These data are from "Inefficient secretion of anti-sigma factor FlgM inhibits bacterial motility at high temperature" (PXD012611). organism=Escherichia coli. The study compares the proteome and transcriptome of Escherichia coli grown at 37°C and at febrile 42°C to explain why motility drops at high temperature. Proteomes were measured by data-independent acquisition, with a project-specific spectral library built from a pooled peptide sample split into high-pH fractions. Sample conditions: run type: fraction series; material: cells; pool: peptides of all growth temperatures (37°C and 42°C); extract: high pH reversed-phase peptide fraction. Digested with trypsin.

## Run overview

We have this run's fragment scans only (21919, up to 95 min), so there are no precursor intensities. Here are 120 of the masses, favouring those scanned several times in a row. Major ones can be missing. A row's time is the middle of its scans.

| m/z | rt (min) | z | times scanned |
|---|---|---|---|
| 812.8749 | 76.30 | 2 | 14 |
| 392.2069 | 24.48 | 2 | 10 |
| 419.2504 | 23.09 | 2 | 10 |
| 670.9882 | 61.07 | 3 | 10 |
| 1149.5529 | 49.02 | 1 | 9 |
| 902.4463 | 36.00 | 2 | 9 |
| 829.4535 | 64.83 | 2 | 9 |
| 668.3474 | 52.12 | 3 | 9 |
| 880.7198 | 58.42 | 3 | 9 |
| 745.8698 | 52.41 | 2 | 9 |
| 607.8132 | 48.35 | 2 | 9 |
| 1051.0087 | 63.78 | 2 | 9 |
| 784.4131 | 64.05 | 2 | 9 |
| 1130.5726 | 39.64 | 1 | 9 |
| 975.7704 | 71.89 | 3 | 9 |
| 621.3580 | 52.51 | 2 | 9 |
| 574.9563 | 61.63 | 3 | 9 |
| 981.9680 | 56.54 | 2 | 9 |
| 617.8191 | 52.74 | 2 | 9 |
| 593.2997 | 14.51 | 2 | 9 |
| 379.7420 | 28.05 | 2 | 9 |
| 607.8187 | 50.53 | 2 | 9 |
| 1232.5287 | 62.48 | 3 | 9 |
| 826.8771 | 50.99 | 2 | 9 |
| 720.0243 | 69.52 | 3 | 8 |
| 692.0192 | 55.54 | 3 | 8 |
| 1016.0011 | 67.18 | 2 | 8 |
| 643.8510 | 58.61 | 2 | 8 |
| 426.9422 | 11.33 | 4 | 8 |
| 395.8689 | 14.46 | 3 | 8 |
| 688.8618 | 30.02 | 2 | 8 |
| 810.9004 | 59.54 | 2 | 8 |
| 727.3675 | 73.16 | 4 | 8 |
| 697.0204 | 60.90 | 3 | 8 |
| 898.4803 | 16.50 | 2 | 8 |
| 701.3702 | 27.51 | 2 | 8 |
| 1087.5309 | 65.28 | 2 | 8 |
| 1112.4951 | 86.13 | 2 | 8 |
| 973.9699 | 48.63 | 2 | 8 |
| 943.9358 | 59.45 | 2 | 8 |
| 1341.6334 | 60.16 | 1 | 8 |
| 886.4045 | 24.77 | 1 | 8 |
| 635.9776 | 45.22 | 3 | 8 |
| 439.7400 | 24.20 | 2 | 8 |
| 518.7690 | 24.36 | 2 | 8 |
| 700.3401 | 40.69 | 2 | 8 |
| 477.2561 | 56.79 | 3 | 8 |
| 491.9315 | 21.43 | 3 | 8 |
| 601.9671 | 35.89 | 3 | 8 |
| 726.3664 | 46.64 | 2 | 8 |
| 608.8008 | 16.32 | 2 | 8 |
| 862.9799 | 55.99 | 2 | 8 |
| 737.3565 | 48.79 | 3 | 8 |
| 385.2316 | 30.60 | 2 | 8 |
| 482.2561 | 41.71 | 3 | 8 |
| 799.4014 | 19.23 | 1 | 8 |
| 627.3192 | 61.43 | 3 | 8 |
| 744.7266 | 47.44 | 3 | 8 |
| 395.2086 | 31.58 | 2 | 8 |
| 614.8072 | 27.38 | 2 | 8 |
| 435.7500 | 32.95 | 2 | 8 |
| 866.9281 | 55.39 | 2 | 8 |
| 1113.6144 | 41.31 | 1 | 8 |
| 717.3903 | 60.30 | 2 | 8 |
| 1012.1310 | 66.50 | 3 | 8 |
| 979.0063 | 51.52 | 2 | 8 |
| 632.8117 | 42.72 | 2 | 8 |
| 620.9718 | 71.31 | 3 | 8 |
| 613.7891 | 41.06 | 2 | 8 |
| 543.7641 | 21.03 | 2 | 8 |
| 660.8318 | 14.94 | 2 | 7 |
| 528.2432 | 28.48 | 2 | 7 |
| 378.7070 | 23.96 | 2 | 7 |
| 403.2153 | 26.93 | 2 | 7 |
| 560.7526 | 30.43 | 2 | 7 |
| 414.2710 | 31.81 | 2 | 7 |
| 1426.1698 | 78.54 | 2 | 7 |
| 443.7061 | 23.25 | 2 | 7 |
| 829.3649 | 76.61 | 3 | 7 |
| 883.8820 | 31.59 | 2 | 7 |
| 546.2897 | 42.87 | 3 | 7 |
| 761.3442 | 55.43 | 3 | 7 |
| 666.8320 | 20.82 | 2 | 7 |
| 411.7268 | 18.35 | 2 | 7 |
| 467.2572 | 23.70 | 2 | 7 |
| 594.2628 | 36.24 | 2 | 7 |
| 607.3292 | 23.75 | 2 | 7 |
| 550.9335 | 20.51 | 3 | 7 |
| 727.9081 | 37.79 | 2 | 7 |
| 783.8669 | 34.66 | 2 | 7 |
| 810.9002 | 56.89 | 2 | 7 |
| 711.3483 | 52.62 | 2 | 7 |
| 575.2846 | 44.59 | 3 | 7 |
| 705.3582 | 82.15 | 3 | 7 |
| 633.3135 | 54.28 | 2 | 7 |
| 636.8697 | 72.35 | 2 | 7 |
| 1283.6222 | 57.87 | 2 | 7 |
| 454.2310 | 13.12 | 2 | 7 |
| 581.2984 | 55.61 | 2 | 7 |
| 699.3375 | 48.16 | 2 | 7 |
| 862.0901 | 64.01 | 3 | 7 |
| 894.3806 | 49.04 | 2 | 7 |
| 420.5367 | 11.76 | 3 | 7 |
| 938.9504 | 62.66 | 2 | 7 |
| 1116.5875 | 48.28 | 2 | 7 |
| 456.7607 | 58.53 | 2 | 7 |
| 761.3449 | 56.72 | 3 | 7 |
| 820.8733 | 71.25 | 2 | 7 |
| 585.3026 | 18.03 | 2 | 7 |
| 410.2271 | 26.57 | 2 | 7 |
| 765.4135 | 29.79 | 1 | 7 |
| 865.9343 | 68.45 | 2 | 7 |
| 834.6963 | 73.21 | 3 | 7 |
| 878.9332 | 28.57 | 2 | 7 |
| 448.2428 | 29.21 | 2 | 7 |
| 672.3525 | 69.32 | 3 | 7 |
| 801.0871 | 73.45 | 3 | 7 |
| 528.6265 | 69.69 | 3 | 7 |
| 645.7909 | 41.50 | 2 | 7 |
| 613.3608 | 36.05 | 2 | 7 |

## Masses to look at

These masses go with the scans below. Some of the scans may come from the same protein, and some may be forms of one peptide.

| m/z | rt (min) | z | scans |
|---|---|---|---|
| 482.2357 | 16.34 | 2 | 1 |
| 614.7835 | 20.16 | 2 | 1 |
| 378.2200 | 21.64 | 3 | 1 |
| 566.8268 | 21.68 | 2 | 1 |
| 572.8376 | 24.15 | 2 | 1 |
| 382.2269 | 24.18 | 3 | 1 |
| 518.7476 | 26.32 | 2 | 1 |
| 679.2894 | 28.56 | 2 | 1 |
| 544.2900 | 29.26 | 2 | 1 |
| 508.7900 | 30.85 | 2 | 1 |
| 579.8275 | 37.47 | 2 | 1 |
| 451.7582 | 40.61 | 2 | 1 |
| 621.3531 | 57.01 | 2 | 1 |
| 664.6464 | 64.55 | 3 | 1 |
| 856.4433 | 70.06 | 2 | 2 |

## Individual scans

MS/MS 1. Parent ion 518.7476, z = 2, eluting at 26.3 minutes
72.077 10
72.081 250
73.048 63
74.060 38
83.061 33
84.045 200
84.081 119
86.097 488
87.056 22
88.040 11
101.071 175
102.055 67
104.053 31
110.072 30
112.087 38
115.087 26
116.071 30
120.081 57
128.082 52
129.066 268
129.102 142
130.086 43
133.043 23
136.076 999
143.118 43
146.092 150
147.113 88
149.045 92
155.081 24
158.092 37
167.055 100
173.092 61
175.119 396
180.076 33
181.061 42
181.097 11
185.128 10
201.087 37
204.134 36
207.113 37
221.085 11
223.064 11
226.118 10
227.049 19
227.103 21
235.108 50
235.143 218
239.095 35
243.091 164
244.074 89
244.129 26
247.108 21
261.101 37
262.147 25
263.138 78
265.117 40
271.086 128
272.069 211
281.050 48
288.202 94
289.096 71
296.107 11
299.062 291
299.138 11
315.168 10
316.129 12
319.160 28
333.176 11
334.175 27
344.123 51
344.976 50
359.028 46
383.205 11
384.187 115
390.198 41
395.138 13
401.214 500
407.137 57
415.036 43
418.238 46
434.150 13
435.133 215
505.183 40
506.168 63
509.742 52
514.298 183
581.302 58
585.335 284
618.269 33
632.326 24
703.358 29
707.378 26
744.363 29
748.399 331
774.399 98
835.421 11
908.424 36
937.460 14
Ranked matches:
  QC[Carbamidomethyl]YALPER (very strong)
Protein: Ribonuclease R (rnr, P21499)
Ion assignments:
84.045	imm E-H2O
86.097	imm L/I
101.071	a1
102.055	imm E
112.087	imm R-NH3
133.043	imm C(cam)
136.076	imm Y
158.092	y1-NH3
175.119	y1
185.128	int. AL
207.113	int. YA-CO
227.103	int. PE
235.108	int. YA
261.101	a2
271.086	b2-H2O
272.069	b2-NH3
289.096	b2
383.205	y3-H2O
384.187	y3-NH3
395.138	int. C[Carbamidomethyl]YA
401.214	y3
434.150	b3-H2O
435.133	b3-NH3
505.183	b4-H2O
506.168	b4-NH3
509.742	precursor-H2O 2+
514.298	y4
585.335	y5
618.269	b5-H2O
748.399	y6
908.424	y7

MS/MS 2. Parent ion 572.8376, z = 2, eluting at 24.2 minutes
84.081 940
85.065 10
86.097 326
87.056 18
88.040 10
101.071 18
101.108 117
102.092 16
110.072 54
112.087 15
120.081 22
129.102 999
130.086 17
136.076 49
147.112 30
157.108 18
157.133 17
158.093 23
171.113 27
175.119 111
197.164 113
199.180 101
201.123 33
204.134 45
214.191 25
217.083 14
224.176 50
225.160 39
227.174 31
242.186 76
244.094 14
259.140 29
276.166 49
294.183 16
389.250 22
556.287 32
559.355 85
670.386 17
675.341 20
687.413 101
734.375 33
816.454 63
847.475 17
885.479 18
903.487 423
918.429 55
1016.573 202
Ranked matches:
  KLSEQGLITR (very strong)
Protein: HTH-type transcriptional repressor CsqR (csqR, P32144)
Ion assignments:
84.081	imm K-NH3
86.097	imm L/I
101.071	imm Q
101.108	a1
112.087	imm R-NH3
157.108	y1-H2O
158.093	y1-NH3
175.119	y1
214.191	a2
224.176	b2-H2O
225.160	b2-NH3
242.186	b2
259.140	y2-NH3
276.166	y2
389.250	y3
559.355	y5
670.386	y6-NH3
687.413	y6
816.454	y7
885.479	y8-H2O
903.487	y8
1016.573	y9

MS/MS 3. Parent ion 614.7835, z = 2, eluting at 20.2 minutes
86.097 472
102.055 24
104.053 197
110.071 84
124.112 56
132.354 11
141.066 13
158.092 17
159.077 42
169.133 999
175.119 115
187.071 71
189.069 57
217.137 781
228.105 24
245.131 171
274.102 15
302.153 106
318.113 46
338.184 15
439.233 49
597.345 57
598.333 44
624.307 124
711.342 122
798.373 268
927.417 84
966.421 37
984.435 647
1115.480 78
Ranked matches:
  LMGESSGQTYR (very strong)
Protein: Ribonuclease R (rnr, P21499)
Ion assignments:
86.097	imm L/I
102.055	imm E
104.053	imm M
158.092	y1-NH3
159.077	int. GE-CO
175.119	y1
187.071	int. GE
189.069	int. MG
217.137	a2
245.131	b2
274.102	int. GES
302.153	b3
318.113	int. MGE
338.184	y2
439.233	y3
624.307	y5
711.342	y6
798.373	y7
927.417	y8
966.421	y9-H2O
984.435	y9
1115.480	y10

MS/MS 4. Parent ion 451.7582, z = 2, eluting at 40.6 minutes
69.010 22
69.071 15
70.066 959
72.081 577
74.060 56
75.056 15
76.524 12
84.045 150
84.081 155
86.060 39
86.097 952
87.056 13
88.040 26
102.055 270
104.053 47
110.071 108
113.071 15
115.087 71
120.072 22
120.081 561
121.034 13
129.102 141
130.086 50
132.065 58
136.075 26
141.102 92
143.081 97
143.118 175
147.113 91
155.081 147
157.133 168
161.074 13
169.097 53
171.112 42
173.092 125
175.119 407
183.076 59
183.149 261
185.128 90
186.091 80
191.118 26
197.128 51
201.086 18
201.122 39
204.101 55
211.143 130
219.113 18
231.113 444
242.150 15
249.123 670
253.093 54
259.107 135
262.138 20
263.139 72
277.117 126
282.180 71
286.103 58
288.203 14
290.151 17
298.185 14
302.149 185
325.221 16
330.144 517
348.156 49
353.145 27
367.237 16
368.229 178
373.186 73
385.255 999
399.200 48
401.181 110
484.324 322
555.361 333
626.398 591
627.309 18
Ranked matches:
  EFAAVPIR (very strong)
Protein: Bifunctional glutathionylspermidine synthetase/amidase (gss, P0AES0)
Ion assignments:
70.066	imm P
72.081	imm V
84.045	imm E-H2O
86.097	imm L/I
102.055	a1
115.087	int. AA-CO
120.081	imm F
143.081	int. AA
143.118	int. AV-CO
171.112	int. AV
175.119	y1
183.149	int. PI-CO
191.118	int. FA-CO
197.128	int. VP
211.143	int. PI
219.113	int. FA
242.150	int. AAV
249.123	a2
259.107	b2-H2O
277.117	b2
288.203	y2
290.151	int. FAA
330.144	b3-H2O
348.156	b3
368.229	y3-NH3
385.255	y3
401.181	b4-H2O
484.324	y4
555.361	y5
626.398	y6

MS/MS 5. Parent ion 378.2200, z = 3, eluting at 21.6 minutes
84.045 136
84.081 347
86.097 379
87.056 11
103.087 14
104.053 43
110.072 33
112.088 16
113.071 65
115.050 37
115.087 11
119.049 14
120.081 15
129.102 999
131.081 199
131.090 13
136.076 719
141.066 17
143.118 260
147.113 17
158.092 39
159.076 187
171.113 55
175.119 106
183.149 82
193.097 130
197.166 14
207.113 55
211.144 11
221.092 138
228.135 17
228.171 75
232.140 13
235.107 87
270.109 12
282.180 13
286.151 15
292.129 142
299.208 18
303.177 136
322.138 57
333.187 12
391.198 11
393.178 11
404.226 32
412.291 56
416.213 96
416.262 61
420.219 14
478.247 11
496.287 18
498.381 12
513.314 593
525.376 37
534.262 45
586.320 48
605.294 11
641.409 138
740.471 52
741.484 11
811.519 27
Ranked matches:
  TGYAVKPIAGR (very strong)
Protein: Bifunctional glutathionylspermidine synthetase/amidase (gss, P0AES0)
Ion assignments:
84.081	imm K-NH3
86.097	imm L/I
112.088	imm R-NH3
131.081	a2
136.076	imm Y
141.066	b2-H2O
143.118	int. AV-CO
158.092	y1-NH3
159.076	b2
171.113	int. AV
175.119	y1
183.149	int. PI-CO
193.097	int. GY-CO
207.113	int. YA-CO
211.144	int. PI
221.092	int. GY
228.171	int. VK
232.140	y2
235.107	int. YA
282.180	int. PIA
286.151	y3-NH3
292.129	int. GYA
299.208	int. AVK
303.177	y3
322.138	b3
391.198	int. GYAV
393.178	b4
416.262	y4
496.287	y5-NH3
513.314	y5
641.409	y6
740.471	y7
811.519	y8

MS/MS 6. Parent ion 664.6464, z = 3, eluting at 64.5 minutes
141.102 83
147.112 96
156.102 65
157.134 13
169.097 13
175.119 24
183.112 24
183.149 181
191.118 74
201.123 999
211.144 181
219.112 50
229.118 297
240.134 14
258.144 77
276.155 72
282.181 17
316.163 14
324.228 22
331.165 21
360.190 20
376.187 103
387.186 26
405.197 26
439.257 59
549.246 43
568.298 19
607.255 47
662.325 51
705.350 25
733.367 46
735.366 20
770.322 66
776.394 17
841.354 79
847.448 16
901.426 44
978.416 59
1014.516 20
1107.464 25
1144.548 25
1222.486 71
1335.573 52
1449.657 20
Ranked matches:
  DIFAPLIDEHAYSDEEK (very strong)
Protein: 5'-deoxynucleotidase YfbR (yfbR, Q8XCV3)
Ion assignments:
141.102	int. AP-CO
147.112	y1
169.097	int. AP
183.149	int. PL-CO
191.118	int. FA-CO
201.123	a2
211.144	int. PL
219.112	int. FA
229.118	b2
258.144	y2-H2O
276.155	y2
282.181	int. APL
316.163	int. FAP
324.228	int. PLI
376.187	b3
387.186	y3-H2O
405.197	y3
439.257	int. PLID
568.298	int. PLIDE
607.255	y5
770.322	y6
841.354	y7
978.416	y8
1014.516	b9
1107.464	y9
1222.486	y10
1335.573	y11

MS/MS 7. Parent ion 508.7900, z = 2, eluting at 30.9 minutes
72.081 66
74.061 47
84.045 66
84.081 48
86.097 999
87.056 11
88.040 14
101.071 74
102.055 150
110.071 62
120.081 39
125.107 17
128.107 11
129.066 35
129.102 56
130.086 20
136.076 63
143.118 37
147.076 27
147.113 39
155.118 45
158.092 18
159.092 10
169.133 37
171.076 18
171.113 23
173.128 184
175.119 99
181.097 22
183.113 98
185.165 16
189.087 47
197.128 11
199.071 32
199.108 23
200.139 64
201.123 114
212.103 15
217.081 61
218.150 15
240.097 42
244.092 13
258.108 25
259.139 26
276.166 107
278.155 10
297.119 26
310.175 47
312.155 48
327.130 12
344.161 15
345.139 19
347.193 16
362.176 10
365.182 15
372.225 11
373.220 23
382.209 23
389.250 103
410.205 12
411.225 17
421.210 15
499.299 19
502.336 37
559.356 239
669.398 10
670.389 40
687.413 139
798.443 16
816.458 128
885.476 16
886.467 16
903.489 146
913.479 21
Relative to scan 2, the neutral mass is about 128.10 Da lighter. Shared peaks include that scan's y1, y2, y3, y5, y6, y7 and y8.
Ranked matches:
  LSEQGLITR (very strong)
Protein: HTH-type transcriptional repressor CsqR (csqR, P32144)
Ion assignments:
74.061	imm T
84.045	imm E-H2O
86.097	imm L/I
101.071	imm Q
102.055	imm E
143.118	int. GL-CO
158.092	y1-NH3
171.113	int. GL
173.128	a2
175.119	y1
183.113	b2-H2O
189.087	int. SE-CO
199.071	int. SE-H2O
201.123	b2
217.081	int. SE
240.097	int. EQ-H2O
258.108	int. EQ
259.139	y2-NH3
276.166	y2
312.155	b3-H2O
327.130	int. SEQ-H2O
345.139	int. SEQ
372.225	y3-NH3
389.250	y3
502.336	y4
559.356	y5
669.398	y6-H2O
670.389	y6-NH3
687.413	y6
798.443	y7-H2O
816.458	y7
885.476	y8-H2O
886.467	y8-NH3
903.489	y8

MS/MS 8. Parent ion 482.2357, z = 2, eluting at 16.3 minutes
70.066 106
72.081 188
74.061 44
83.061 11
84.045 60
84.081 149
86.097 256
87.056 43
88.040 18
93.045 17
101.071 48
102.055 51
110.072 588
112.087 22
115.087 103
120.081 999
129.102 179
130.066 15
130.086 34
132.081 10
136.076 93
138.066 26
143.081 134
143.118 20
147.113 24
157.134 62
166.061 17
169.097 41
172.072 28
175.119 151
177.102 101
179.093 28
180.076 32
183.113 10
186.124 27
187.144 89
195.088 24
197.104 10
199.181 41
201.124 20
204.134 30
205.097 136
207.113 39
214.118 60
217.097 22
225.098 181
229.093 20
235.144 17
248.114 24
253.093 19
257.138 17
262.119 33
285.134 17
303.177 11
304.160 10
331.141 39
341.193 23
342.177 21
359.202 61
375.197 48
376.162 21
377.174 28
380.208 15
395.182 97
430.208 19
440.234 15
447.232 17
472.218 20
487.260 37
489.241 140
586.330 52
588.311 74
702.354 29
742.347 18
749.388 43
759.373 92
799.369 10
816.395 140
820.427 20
Ranked matches:
  FGGNVNAER (very strong)
Protein: 5'-deoxynucleotidase YfbR (yfbR, Q8XCV3)
Ion assignments:
72.081	imm V
84.045	imm E-H2O
87.056	imm N
102.055	imm E
112.087	imm R-NH3
120.081	imm F
175.119	y1
177.102	a2
205.097	b2
229.093	int. GGN
262.119	b3
304.160	y2
375.197	y3
376.162	b4
472.218	y4-NH3
489.241	y4
588.311	y5
702.354	y6
742.347	y7-NH3
759.373	y7
799.369	y8-NH3
816.395	y8

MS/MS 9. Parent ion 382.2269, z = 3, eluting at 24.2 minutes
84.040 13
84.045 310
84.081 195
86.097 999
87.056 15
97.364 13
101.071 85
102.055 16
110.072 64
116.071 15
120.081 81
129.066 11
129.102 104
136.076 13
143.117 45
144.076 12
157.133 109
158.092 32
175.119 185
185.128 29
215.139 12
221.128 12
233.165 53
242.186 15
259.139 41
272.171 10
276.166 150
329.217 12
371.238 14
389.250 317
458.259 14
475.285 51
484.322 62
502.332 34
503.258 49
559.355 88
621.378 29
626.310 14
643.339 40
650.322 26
Same neutral mass as scan 2, at another charge and at about the same time. Recurring here: scan 2's b2, y1, y2, y3 and y5.
Ranked matches:
  KLSEQGLITR (very strong)
Protein: HTH-type transcriptional repressor CsqR (csqR, P32144)
Ion assignments:
84.045	imm E-H2O
84.081	imm K-NH3
86.097	imm L/I
101.071	imm Q
102.055	imm E
158.092	y1-NH3
175.119	y1
215.139	int. IT
242.186	b2
259.139	y2-NH3
276.166	y2
329.217	b3
371.238	y3-H2O
389.250	y3
458.259	b4
484.322	y4-H2O
502.332	y4
559.355	y5
626.310	b6-NH3
643.339	b6

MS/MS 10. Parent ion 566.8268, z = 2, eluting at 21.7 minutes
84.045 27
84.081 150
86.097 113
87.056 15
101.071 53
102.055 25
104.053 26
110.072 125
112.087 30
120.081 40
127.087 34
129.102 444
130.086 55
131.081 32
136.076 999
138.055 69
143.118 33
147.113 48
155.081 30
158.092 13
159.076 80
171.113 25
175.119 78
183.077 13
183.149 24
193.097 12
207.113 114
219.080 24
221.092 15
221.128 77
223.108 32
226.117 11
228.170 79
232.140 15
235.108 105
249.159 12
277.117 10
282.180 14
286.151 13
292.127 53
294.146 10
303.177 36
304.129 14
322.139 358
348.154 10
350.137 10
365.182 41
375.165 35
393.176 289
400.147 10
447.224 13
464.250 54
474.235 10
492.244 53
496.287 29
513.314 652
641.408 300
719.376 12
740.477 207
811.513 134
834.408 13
The same neutral mass as scan 5, in a different charge state and at about the same time. Shared peaks include scan 5's b4, y1, y2, y3, y5, y6, y7 and y8.
Ranked matches:
  TGYAVKPIAGR (very strong)
Protein: Bifunctional glutathionylspermidine synthetase/amidase (gss, P0AES0)
Ion assignments:
84.081	imm K-NH3
86.097	imm L/I
112.087	imm R-NH3
131.081	a2
136.076	imm Y
143.118	int. AV-CO
158.092	y1-NH3
159.076	b2
171.113	int. AV
175.119	y1
193.097	int. GY-CO
207.113	int. YA-CO
221.092	int. GY
228.170	int. VK
232.140	y2
235.108	int. YA
282.180	int. PIA
286.151	y3-NH3
292.127	int. GYA
294.146	a3
303.177	y3
304.129	b3-H2O
322.139	b3
365.182	a4
375.165	b4-H2O
393.176	b4
464.250	a5
474.235	b5-H2O
492.244	b5
496.287	y5-NH3
513.314	y5
641.408	y6
740.477	y7
811.513	y8

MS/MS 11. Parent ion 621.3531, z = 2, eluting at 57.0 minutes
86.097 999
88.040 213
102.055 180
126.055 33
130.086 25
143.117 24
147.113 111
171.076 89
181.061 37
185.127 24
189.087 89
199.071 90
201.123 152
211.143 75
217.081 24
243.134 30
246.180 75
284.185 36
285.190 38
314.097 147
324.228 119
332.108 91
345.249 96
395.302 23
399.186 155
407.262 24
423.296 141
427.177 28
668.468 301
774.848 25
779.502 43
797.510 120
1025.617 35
Ranked matches:
  ESDIEPLIVVK (very strong)
Protein: Bifunctional glutathionylspermidine synthetase/amidase (gss, P0AES0)
Ion assignments:
86.097	imm L/I
88.040	imm D
102.055	a1
130.086	y1-NH3
147.113	y1
189.087	a2
199.071	b2-H2O
211.143	int. PL
217.081	b2
243.134	int. IE
246.180	y2
314.097	b3-H2O
324.228	int. PLI
332.108	b3
345.249	y3
423.296	int. PLIV
427.177	b4-H2O
668.468	y6
779.502	y7-H2O
797.510	y7
1025.617	y9

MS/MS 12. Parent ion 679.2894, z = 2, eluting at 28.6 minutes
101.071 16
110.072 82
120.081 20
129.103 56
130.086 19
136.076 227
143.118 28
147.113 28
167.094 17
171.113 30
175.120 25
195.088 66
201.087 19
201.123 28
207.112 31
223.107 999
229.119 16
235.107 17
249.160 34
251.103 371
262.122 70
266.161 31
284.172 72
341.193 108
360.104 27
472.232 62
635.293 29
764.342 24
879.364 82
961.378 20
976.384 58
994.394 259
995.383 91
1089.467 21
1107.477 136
Ranked matches:
  SYIDDEYMGHK (very strong)
Protein: Bifunctional glutathionylspermidine synthetase/amidase (gss, P0AES0)
Ion assignments:
110.072	imm H
129.103	y1-H2O
130.086	y1-NH3
136.076	imm Y
147.113	y1
167.094	int. GH-CO
195.088	int. GH
201.123	int. ID-CO
223.107	a2
229.119	int. ID
251.103	b2
266.161	y2-H2O
284.172	y2
341.193	y3
360.104	int. DDE
472.232	y4
635.293	y5
764.342	y6
879.364	y7
976.384	y8-H2O
994.394	y8
1089.467	y9-H2O
1107.477	y9

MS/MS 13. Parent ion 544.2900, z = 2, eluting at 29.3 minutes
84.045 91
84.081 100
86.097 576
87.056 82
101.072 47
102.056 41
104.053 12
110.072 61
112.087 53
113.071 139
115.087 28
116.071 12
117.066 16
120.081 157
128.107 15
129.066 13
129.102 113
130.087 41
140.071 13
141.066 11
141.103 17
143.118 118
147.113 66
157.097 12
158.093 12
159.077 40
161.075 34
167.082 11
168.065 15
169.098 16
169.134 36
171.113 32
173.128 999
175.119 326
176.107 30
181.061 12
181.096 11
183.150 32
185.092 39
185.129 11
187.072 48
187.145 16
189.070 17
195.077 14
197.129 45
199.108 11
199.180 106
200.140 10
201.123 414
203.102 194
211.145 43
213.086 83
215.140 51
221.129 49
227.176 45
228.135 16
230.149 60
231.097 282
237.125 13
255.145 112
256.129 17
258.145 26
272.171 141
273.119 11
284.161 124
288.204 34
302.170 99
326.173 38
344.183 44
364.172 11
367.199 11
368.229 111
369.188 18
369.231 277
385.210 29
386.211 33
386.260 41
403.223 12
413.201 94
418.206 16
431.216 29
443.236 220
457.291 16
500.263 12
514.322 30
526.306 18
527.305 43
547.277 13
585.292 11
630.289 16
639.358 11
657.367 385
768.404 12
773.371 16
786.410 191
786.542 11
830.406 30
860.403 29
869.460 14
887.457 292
Ranked matches:
  SLTELTGNPR (very strong)
Protein: HTH-type transcriptional repressor CsqR (csqR, P32144)
Ion assignments:
84.045	imm E-H2O
86.097	imm L/I
87.056	imm N
102.056	imm E
112.087	imm R-NH3
141.066	int. TG-H2O
158.093	y1-NH3
159.077	int. TG
173.128	a2
175.119	y1
187.145	int. LT-CO
197.129	int. LT-H2O
201.123	b2
203.102	int. TE-CO
213.086	int. TE-H2O
215.140	int. LT
231.097	int. TE
255.145	y2-NH3
272.171	y2
273.119	int. TGN
284.161	b3-H2O
302.170	b3
326.173	int. LTE-H2O
344.183	int. LTE
369.188	y3-NH3
386.211	y3
413.201	b4-H2O
431.216	b4
443.236	y4
639.358	y6-H2O
657.367	y6
768.404	y7-H2O
786.410	y7
887.457	y8

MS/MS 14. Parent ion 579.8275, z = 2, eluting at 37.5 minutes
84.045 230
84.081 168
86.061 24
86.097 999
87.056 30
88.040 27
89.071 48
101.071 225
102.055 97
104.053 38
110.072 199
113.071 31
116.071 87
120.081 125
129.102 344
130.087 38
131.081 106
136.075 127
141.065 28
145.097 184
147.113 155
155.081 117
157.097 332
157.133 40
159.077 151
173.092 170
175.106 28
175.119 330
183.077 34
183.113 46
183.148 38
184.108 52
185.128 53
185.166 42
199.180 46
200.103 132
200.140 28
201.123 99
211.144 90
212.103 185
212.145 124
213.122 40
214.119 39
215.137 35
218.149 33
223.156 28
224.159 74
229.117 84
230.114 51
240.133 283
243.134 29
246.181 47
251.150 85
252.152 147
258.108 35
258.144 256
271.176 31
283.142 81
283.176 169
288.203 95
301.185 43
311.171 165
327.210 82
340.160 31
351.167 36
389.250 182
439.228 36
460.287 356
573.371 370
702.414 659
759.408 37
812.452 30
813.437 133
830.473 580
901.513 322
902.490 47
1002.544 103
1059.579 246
Ranked matches:
  VGTAQELATLR (very strong)
Protein: 2-oxoadipate dioxygenase/decarboxylase (ydcJ, P76097)
Ion assignments:
84.045	imm E-H2O
86.097	imm L/I
101.071	imm Q
102.055	imm E
129.102	a2
131.081	int. GT-CO
141.065	int. GT-H2O
145.097	int. TA-CO
155.081	int. TA-H2O
157.097	b2
157.133	int. LA-CO
159.077	int. GT
173.092	int. TA
175.119	y1
185.128	int. LA
200.103	int. AQ
212.103	int. GTA-H2O
215.137	int. TL
230.114	int. GTA
240.133	b3-H2O
243.134	int. EL
258.108	int. QE
258.144	b3
271.176	y2-NH3
288.203	y2
311.171	b4-H2O
389.250	y3
439.228	b5-H2O
460.287	y4
573.371	y5
702.414	y6
830.473	y7
901.513	y8
1059.579	y10

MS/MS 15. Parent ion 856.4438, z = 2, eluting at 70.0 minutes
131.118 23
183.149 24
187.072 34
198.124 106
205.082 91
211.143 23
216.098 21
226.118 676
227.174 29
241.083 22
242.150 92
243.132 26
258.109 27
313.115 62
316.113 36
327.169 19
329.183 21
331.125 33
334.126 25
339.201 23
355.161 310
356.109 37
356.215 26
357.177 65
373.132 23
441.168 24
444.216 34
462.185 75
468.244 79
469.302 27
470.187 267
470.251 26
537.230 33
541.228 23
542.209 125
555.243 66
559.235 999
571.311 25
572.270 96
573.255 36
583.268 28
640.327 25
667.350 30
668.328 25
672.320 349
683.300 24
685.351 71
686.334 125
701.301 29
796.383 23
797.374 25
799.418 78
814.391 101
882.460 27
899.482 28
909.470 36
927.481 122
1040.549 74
Ranked matches:
  LQDSQIEIILPQEDA (very strong)
Protein: HTH-type transcriptional repressor CsqR (csqR, P32144)
Ion assignments:
183.149	int. LP-CO
187.072	y2-H2O
198.124	int. PQ-CO
205.082	y2
211.143	int. LP
216.098	int. SQ
226.118	int. PQ
227.174	int. II
242.150	b2
243.132	int. IE
258.109	int. QE
313.115	int. QDS-H2O
316.113	y3-H2O
329.183	a3
331.125	int. QDS
334.126	y3
339.201	int. LPQ
355.161	int. PQE
356.215	int. IEI
357.177	b3
373.132	int. QED
444.216	b4
462.185	y4
468.244	int. LPQE
469.302	int. IEII
470.187	int. PQED
541.228	y5-H2O
542.209	y5-NH3
555.243	b5-NH3
559.235	y5
572.270	b5
667.350	b6-H2O
668.328	b6-NH3
672.320	y6
685.351	b6
796.383	b7-H2O
797.374	b7-NH3
814.391	b7
899.482	a8
909.470	b8-H2O
927.481	b8
1040.549	b9

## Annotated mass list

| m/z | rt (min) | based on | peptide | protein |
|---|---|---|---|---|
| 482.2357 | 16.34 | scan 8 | FGGNVNAER | yfbR |
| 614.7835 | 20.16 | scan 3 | LMGESSGQTYR | rnr |
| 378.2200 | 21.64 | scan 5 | TGYAVKPIAGR | gss |
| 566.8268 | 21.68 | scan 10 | TGYAVKPIAGR | gss |
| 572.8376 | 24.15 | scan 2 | KLSEQGLITR | csqR |
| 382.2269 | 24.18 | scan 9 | KLSEQGLITR | csqR |
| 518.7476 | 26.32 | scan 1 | QC[Carbamidomethyl]YALPER | rnr |
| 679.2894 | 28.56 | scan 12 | SYIDDEYMGHK | gss |
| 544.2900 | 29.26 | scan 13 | SLTELTGNPR | csqR |
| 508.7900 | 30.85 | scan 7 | LSEQGLITR | csqR |
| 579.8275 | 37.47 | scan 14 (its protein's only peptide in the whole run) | VGTAQELATLR | ydcJ (rests on one peptide) |
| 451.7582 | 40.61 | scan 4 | EFAAVPIR | gss |
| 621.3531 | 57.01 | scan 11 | ESDIEPLIVVK | gss |
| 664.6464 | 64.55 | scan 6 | DIFAPLIDEHAYSDEEK | yfbR |
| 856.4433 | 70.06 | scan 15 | LQDSQIEIILPQEDA | csqR |

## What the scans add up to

- Scans 1 and 3: 2 peptides of Ribonuclease R (rnr, P21499). These scans cover residues 74-81 and 691-701 of its 813 residues.
- Scans 2, 7, 9, 13 and 15: 4 peptides of HTH-type transcriptional repressor CsqR (csqR, P32144). These scans cover residues 2-11, 47-56 and 247-261 of its 261 residues.
- Scans 4, 5, 10, 11 and 12: 4 peptides of Bifunctional glutathionylspermidine synthetase/amidase (gss, P0AES0). These scans cover residues 46-56, 458-465, 528-538 and 608-618 of its 619 residues.
- Scans 6 and 8: 2 peptides of 5'-deoxynucleotidase YfbR (yfbR, Q8XCV3). These scans cover residues 52-60 and 114-130 of its 199 residues.